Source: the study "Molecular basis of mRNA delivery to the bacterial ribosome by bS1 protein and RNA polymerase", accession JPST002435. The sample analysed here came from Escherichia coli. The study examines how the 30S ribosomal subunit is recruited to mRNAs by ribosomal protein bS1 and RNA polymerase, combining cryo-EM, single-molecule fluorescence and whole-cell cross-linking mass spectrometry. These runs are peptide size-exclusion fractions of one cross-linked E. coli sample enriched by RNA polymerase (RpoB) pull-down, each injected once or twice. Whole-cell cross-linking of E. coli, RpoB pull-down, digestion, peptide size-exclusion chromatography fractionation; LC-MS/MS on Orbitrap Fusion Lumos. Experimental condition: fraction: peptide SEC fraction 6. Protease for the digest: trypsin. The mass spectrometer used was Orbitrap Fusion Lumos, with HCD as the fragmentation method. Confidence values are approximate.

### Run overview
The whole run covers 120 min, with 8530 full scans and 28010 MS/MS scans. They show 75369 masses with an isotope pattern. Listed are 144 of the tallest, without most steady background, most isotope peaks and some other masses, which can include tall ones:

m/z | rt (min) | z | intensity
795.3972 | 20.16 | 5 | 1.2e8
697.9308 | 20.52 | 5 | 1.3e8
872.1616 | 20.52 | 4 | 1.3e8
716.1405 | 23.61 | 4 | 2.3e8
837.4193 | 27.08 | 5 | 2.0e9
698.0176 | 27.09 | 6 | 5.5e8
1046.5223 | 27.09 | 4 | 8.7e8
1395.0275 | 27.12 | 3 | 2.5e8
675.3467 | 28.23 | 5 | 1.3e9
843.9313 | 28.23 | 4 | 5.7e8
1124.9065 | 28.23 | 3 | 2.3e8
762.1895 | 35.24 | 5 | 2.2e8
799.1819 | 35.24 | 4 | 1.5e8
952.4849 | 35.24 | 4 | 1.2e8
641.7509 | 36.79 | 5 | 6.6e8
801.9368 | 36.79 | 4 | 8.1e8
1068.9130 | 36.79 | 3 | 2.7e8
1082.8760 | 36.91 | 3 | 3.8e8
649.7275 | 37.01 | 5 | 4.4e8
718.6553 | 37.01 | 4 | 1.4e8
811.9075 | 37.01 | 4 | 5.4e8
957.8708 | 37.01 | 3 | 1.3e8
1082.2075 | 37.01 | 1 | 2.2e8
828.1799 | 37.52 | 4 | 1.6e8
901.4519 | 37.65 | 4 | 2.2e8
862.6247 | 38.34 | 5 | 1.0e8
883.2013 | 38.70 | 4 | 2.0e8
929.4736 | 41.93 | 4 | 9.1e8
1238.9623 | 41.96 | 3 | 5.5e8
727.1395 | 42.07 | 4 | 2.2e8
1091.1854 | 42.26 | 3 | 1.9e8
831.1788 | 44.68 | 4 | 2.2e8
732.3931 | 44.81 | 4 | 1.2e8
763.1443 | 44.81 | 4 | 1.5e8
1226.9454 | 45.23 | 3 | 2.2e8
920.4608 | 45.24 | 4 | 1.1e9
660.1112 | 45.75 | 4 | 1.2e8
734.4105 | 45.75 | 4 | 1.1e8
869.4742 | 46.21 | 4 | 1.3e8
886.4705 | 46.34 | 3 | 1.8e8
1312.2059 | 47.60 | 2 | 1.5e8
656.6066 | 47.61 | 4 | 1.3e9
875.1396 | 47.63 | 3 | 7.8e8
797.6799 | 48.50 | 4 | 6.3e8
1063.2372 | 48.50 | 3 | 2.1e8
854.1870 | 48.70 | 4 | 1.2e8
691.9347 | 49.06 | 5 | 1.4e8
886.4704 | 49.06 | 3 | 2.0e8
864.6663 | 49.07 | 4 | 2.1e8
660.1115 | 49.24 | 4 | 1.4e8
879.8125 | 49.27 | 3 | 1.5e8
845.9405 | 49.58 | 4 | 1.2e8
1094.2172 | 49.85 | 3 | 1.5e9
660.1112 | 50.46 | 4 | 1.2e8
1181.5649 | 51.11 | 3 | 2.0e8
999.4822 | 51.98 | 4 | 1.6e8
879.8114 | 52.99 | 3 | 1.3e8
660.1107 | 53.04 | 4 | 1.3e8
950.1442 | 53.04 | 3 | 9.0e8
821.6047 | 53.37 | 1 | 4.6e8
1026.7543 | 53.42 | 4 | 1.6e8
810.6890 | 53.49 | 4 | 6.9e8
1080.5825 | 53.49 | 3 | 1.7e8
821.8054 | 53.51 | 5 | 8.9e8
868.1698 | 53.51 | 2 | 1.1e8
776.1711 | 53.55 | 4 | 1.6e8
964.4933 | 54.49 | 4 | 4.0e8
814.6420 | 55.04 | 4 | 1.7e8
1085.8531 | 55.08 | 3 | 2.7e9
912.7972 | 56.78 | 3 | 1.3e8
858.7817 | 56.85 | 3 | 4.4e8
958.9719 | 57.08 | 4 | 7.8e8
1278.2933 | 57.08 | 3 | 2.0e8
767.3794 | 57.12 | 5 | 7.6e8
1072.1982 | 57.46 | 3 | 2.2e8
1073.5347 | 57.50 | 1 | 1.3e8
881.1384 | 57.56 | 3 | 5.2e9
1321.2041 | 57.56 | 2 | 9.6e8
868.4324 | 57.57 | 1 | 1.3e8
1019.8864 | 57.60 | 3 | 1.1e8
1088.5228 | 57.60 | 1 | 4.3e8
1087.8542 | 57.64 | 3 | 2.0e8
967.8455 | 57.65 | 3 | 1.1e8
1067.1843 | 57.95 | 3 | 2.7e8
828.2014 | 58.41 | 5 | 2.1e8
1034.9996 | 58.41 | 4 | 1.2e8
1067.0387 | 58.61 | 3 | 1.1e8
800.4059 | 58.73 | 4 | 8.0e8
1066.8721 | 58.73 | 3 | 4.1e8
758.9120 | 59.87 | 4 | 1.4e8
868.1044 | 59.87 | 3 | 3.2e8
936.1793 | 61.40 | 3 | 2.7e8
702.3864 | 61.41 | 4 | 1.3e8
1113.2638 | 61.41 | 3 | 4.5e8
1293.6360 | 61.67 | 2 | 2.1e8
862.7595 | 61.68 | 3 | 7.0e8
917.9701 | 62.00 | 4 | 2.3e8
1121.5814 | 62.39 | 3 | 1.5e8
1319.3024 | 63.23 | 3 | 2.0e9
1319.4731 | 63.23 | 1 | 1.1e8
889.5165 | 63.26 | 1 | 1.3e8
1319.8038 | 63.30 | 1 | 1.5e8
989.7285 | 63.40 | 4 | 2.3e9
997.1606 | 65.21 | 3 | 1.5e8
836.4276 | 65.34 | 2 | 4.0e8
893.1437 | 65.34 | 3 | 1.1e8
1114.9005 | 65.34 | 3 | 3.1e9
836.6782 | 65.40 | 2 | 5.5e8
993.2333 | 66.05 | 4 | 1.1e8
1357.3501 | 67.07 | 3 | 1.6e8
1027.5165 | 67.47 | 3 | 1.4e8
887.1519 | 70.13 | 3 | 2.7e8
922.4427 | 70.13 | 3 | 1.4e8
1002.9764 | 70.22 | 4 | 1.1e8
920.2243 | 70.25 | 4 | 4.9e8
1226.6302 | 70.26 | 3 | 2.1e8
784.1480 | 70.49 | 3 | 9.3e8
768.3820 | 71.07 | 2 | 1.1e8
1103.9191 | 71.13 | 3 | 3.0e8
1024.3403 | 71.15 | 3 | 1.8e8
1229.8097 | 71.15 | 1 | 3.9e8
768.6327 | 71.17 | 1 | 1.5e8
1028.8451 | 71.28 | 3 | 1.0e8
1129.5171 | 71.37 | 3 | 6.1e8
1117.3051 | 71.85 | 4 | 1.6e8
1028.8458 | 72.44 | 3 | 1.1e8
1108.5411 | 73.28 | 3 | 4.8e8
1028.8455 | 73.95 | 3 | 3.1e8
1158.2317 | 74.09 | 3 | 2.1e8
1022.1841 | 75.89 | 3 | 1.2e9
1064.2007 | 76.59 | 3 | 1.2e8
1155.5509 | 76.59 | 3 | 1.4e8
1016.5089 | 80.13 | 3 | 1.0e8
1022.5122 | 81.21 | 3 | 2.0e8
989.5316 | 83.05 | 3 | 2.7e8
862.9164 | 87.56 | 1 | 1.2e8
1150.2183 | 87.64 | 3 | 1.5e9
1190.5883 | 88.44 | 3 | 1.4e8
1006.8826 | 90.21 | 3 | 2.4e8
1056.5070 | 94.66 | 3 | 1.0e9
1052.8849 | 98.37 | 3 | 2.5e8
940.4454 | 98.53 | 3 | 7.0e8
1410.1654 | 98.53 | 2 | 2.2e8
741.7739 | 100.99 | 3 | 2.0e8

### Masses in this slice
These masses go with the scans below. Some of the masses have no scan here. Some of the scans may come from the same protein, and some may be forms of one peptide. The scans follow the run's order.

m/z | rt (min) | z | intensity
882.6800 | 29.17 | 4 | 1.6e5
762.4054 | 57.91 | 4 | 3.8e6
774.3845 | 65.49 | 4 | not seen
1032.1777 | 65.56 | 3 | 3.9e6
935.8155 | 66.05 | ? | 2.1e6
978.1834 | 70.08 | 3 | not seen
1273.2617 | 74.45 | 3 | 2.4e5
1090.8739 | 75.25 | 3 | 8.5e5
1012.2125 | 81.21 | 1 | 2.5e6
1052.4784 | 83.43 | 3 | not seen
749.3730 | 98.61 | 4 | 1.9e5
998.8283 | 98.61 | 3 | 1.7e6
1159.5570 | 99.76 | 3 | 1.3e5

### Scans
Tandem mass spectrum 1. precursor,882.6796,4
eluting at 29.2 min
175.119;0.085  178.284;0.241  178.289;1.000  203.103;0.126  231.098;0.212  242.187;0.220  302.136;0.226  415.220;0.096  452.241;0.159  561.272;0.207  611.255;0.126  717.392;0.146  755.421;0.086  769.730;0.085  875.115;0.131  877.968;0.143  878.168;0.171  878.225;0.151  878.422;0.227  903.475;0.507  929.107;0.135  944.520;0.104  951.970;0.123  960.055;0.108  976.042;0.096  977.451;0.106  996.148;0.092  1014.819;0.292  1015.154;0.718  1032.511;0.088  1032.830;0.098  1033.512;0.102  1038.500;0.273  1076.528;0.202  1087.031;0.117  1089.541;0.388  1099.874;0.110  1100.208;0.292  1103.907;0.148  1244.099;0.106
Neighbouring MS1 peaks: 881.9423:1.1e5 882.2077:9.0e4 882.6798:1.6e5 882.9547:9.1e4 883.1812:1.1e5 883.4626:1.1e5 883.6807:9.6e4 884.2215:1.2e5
Fragment assignments:
175.119 y1
203.103 a2
231.098 b2
302.136 b3
415.220 b4
878.422 p-NH3++++
929.107 y24+++
951.970 y16++
977.451 y8
1014.819 y27+++
1015.154 y27+++ isotope
1033.512 b20++
1038.500 y28+++
1099.874 y30+++
1100.208 y30+++ isotope
Top candidate: TEALAGTVANNPDDKQAQQLGEWLMADDKNQR
Match confidence: 0.90
Also possible: n/a

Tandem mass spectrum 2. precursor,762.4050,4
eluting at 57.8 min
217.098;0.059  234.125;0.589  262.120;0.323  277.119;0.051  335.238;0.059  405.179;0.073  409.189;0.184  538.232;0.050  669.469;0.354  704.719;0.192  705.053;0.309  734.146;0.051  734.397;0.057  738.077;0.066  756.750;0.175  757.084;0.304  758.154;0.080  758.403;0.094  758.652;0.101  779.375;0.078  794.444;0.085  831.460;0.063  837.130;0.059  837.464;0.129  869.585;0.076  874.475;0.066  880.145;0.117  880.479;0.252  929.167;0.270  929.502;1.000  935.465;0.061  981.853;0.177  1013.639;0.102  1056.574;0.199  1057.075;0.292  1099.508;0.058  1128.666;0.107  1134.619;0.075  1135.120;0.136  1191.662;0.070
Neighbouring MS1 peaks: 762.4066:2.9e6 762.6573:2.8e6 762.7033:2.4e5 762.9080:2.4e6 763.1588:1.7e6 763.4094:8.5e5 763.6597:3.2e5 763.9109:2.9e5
Fragment assignments:
234.125 a2
262.120 b2
277.119 internal-FE
335.238 y6++
405.179 internal-FEQ
409.189 b3
538.232 b4
669.469 y6
704.719 y20+++
705.053 y20+++ isotope
756.750 y22+++
757.084 y22+++ isotope
758.154 p-NH3++++
758.403 p-NH3++++ isotope
758.652 p-NH3++++ 2nd isotope
779.375 b6
794.444 y23+++
837.130 y24+++
837.464 y24+++ isotope
869.585 y8
880.145 y25+++
880.479 y17-NH3++
929.167 y26+++
935.465 b8
1013.639 y10
1056.574 y20++
1057.075 y20++ isotope
1128.666 y11
1134.619 y22++
1135.120 y22++ isotope
Top candidate: NFFEQLGVPTHLSDYGLDGSSIPALLKK
Match confidence: 0.90
Also possible: n/a

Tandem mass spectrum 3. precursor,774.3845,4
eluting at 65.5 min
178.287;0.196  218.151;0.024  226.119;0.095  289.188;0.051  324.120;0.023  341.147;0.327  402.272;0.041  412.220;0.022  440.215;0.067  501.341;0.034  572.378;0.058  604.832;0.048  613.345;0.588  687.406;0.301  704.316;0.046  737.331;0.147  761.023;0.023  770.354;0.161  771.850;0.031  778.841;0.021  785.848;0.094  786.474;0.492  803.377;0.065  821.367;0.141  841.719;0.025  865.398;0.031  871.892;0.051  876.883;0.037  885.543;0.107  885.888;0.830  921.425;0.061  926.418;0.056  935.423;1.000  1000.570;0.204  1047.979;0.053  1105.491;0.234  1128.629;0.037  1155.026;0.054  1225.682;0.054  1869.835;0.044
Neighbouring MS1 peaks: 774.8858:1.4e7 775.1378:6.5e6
Fragment assignments:
218.151 y2
226.119 internal-PQ
289.188 y3
341.147 internal-PQD
402.272 y4
440.215 internal-VPQD
501.341 y5
572.378 y6
604.832 y12-NH3++
613.345 y12++
687.406 y7
704.316 b12++
737.331 b19+++
770.354 b20+++
785.848 b13++
786.474 y8
803.377 b21+++
821.367 b14++
841.719 b22+++
865.398 b23+++
876.883 b15-H2O++
885.543 y9
885.888 b15++
926.418 b16-H2O++
935.423 b16++
1000.570 y10
1047.979 b18++
1105.491 b19++
1128.629 y11
1155.026 b20++
1225.682 y12
1869.835 b16
Top candidate: VDTIEDHIMHSEYAEVPQDVVDAVLAAK
Match confidence: 0.99
Also possible: n/a

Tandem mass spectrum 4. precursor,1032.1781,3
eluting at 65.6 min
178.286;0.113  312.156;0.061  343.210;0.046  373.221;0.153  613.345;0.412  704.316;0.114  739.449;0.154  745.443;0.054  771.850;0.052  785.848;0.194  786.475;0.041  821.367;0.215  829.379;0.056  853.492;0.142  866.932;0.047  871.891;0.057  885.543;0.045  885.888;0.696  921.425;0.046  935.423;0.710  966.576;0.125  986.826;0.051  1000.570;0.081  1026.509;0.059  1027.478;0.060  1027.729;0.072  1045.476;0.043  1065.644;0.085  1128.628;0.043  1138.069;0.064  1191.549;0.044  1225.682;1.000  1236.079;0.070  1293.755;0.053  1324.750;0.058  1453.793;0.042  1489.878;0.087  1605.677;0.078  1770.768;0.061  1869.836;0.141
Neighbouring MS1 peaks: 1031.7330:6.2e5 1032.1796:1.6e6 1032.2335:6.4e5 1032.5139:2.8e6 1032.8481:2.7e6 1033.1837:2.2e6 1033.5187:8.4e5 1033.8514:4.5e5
The same neutral mass as scan 3, at another charge and at about the same time. Shared peaks include that scan's b16, b16++, y8, y9, y10, y11, y12 and y12++.
Fragment assignments:
613.345 y12++
704.316 b12++
785.848 b13++
786.475 y8
821.367 b14++
885.543 y9
885.888 b15++
935.423 b16++
1000.570 y10
1026.509 p-NH3+++
1128.628 y11
1191.549 b10
1225.682 y12
1324.750 y13
1453.793 y14
1770.768 b15
1869.836 b16
Top candidate: VDTIEDHIMHSEYAEVPQDVVDAVLAAK
Match confidence: 0.90
Also possible: n/a

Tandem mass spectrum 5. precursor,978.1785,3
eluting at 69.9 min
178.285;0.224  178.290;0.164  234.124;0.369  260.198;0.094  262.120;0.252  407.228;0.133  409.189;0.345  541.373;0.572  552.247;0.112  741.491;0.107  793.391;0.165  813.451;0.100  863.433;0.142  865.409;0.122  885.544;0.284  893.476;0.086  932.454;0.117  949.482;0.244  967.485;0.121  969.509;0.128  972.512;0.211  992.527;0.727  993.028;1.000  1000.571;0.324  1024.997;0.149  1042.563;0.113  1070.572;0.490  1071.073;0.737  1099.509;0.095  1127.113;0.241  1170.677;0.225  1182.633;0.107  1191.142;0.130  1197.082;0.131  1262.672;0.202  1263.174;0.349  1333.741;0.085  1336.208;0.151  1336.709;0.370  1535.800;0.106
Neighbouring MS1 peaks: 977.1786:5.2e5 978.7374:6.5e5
Fragment assignments:
234.124 a2
260.198 y2
262.120 b2
409.189 b3
541.373 y5
552.247 b4
741.491 y7
793.391 b6
885.544 y9
893.476 y17++
932.454 b8-NH3
949.482 b8
992.527 y19++
993.028 y19++ isotope
1000.571 y10
1070.572 y21++
1071.073 y21++ isotope
1127.113 y22++
1170.677 y12
1182.633 y23-NH3++
1191.142 y23++
1262.672 y24++
1263.174 y24++ isotope
1333.741 y13
1336.208 y25++
1336.709 y25++ isotope
1535.800 y15
Top candidate: NFFE[+14.0157]QLGVPTHLSDYGLDGSSIPALLK
Match confidence: 0.90
Also possible: n/a

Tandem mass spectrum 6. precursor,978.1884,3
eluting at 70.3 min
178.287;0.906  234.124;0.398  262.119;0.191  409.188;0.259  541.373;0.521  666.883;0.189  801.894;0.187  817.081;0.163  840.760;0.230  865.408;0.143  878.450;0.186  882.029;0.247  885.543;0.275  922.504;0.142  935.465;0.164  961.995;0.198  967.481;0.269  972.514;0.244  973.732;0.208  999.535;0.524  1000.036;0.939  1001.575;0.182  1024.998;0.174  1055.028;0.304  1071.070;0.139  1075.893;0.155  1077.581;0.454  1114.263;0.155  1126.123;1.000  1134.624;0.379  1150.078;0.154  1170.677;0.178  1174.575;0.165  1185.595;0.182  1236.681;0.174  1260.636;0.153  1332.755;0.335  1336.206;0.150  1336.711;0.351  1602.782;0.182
Fragment assignments: -
Top candidate: no confident match

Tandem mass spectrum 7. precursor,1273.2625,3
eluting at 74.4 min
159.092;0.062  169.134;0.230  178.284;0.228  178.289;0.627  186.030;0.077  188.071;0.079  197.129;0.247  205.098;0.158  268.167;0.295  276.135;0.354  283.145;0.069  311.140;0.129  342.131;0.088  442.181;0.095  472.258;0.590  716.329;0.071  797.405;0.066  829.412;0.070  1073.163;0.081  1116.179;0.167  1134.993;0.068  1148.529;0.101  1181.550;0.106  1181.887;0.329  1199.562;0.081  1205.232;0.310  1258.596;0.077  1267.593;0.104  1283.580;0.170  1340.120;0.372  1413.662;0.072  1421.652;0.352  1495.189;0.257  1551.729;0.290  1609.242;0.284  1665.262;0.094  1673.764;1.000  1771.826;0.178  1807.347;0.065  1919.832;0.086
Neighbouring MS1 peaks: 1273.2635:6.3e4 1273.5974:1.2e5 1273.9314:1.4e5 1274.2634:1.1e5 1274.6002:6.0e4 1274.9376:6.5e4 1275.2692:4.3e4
Fragment assignments:
159.092 imm. W
169.134 internal-PV-CO
197.129 internal-PV
205.098 y1
268.167 internal-PVA
276.135 y2
283.145 a2
311.140 b2
342.131 internal-DEP
442.181 b3
472.258 y4
716.329 y6
797.405 b6
829.412 y7
1134.993 b19++
1267.593 p-NH3+++
1283.580 b22++
1340.120 b23++
1421.652 b24++
1495.189 b25++
1551.729 b26++
1609.242 b27++
1665.262 b28-NH3++
1673.764 b28++
1771.826 b30++
1807.347 b31++
1919.832 b16
Top candidate: YFMLNKPQGYVC[+57.0215]STDDPDHPTVLYFLDEPVAW
Match confidence: 0.90
Also possible: n/a

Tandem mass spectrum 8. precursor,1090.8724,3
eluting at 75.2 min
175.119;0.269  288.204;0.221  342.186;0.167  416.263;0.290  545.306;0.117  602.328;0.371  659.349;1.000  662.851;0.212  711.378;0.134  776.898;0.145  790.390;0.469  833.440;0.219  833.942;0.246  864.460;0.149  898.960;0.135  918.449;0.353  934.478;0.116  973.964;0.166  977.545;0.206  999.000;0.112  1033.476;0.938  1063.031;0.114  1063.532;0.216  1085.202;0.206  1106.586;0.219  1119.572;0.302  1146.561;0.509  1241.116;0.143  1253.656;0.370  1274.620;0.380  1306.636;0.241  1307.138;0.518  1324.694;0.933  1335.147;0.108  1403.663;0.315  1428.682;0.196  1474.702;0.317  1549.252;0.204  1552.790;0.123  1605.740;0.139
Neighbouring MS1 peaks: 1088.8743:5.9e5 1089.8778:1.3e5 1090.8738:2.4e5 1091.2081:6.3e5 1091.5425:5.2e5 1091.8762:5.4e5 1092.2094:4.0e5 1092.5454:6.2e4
Fragment assignments:
175.119 y1
288.204 y2
342.186 internal-PML
416.263 y3
545.306 y4
602.328 y5
659.349 y6
662.851 b12++
711.378 b13++
776.898 b14++
790.390 y7
833.440 b15++
833.942 b15++ isotope
864.460 b8
898.960 b16++
918.449 y8
934.478 b17++
973.964 y17++
977.545 b9
999.000 b18++
1033.476 y9
1063.031 b19++
1063.532 b19++ isotope
1085.202 p-NH3+++
1106.586 b10
1119.572 b20++
1146.561 y10
1241.116 b22++
1253.656 b11
1274.620 y11
1306.636 b23++
1307.138 b23++ isotope
1324.694 b12
1335.147 b24++
1403.663 y12
1428.682 y25-NH3++
1474.702 y13
1552.790 b14
1605.740 y14
Top candidate: NLGIETHVIEFAPMLMAEQLDQMGGEQLR
Match confidence: 0.99
Also possible: n/a

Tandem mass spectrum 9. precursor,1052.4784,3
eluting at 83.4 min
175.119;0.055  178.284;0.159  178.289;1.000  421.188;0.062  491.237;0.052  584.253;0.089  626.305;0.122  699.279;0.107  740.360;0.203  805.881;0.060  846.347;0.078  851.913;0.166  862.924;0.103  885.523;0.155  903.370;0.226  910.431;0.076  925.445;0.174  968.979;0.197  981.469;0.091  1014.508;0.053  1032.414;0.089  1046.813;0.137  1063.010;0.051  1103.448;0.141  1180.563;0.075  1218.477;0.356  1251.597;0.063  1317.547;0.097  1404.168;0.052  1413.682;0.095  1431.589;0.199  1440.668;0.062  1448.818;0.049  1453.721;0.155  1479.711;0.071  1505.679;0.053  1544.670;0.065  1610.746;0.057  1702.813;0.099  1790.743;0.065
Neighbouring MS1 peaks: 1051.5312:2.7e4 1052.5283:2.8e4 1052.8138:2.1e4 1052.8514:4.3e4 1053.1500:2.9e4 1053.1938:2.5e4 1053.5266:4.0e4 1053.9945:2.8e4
Fragment assignments:
175.119 y1
421.188 y3
491.237 b10++
584.253 y4
626.305 b13++
699.279 y5
740.360 b15++
805.881 b16++
846.347 y6
903.370 y7
910.431 b9
968.979 b19++
981.469 b10
1032.414 y8
1103.448 y9
1180.563 b12
1218.477 y10
1251.597 b13
1317.547 y11
1431.589 y12
1479.711 b15
1544.670 y13
1610.746 b16
1790.743 y15
Top candidate: HDGTISADIAAQALDMLNVDAEGFDYMDR picked at isotope +1
Match confidence: 0.99
Also possible: n/a

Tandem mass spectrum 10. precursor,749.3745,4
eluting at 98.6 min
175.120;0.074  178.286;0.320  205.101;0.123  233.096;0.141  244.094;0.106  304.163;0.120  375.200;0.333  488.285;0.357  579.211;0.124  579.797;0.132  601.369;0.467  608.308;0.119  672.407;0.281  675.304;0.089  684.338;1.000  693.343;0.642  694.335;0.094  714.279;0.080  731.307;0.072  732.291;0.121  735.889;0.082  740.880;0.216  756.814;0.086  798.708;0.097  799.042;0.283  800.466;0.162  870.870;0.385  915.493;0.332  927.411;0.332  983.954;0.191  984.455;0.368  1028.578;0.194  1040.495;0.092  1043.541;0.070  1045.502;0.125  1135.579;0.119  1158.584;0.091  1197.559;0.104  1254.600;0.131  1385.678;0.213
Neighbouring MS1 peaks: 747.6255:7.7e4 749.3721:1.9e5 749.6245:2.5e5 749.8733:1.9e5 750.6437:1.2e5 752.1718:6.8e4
Fragment assignments:
175.120 y1
244.094 internal-DQ
304.163 y2
375.200 y3
488.285 y4
601.369 y5
672.407 y6
756.814 b13++
800.466 y7
870.870 b15++
915.493 y8
927.411 b16++
983.954 b17++
984.455 b17++ isotope
1028.578 y9
1040.495 b18++
1197.559 b21++
Top candidate: AADTEDEAKFSEW[+31.9898]VELLLDQALLAER
Match confidence: 0.30
Also possible: n/a

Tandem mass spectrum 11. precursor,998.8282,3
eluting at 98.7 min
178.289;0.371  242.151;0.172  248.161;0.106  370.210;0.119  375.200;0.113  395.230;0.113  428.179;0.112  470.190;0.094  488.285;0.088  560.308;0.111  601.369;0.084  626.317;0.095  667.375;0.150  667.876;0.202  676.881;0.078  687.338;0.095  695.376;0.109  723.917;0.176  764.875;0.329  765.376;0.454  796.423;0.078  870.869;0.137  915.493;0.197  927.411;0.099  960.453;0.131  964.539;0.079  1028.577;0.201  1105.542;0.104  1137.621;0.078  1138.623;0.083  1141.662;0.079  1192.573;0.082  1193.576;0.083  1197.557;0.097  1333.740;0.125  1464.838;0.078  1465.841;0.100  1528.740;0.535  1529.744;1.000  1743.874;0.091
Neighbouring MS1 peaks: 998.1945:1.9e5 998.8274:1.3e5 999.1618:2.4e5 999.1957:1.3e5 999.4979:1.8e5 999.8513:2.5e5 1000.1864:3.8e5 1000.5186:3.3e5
Fragment assignments:
375.200 y3
470.190 b5-H2O
488.285 y4
601.369 y5
870.869 b15++
915.493 y8
927.411 b16++
1028.577 y9
1141.662 y10
1197.557 b21++
1464.838 y13-H2O
1465.841 y13-NH3
Top candidate: AADTEDEAKFSEW[+31.9898]VELLLDQALLAER
Match confidence: 0.35
Also possible: n/a

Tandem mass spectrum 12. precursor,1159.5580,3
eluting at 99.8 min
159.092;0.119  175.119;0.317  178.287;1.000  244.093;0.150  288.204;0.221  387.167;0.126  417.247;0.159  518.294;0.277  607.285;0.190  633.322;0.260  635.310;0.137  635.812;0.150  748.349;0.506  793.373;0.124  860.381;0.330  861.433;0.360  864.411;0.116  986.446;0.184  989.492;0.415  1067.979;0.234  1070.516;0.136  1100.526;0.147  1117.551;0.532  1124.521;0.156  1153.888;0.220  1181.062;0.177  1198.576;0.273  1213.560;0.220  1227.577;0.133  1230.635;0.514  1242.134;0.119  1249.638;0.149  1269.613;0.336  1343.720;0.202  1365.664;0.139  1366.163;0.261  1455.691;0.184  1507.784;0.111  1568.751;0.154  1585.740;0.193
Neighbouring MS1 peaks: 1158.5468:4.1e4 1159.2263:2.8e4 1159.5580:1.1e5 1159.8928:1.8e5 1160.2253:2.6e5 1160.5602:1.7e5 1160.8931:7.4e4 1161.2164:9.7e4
Fragment assignments:
159.092 imm. W
175.119 y1
288.204 y2
387.167 internal-AWE
417.247 y3
518.294 y4
633.322 y5
748.349 y6
860.381 b8
861.433 y7
989.492 y8
1070.516 b10
1100.526 y9-NH3
1117.551 y9
1153.888 p-NH3+++
1198.576 b11
1230.635 y10
1269.613 b12
1343.720 y11
1366.163 y23++
1455.691 b13
Top candidate: FPATDDVNPLQAWEAADEYLLQQLDDTEIR
Match confidence: 0.99
Also possible: n/a

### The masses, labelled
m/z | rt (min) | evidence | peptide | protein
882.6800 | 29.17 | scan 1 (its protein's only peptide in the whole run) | TEALAGTVANNPDDKQAQQLGEWLMADDKNQR | menF (rests on one peptide)
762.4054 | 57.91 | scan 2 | NFFEQLGVPTHLSDYGLDGSSIPALLKK | yqhD
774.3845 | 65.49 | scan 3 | VDTIEDHIMHSEYAEVPQDVVDAVLAAK | queA
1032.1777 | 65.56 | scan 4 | VDTIEDHIMHSEYAEVPQDVVDAVLAAK | queA
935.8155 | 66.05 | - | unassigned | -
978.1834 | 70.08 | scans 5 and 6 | NFFE[+14.0157]QLGVPTHLSDYGLDGSSIPALLK | yqhD
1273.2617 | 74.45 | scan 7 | YFMLNKPQGYVC[+57.0215]STDDPDHPTVLYFLDEPVAW | rsuA
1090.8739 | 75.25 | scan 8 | NLGIETHVIEFAPMLMAEQLDQMGGEQLR | nirB
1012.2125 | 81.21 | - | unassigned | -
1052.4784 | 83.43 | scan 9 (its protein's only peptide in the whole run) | HDGTISADIAAQALDMLNVDAEGFDYMDR picked at isotope +1 | ruvB (rests on one peptide)
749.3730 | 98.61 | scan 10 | AADTEDEAKFSEW[+31.9898]VELLLDQALLAER (only a guess) | htpG, if the peptide is right
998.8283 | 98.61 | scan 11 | AADTEDEAKFSEW[+31.9898]VELLLDQALLAER (only a guess) | htpG, if the peptide is right
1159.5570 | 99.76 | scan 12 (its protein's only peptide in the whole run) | FPATDDVNPLQAWEAADEYLLQQLDDTEIR | rlmG (rests on one peptide)

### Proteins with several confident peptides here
- Scans 2 and 5: 2 peptides of NADPH-dependent aldehyde reductase YqhD (yqhD, Q46856). These scans cover residues 332-359 of its 387 residues.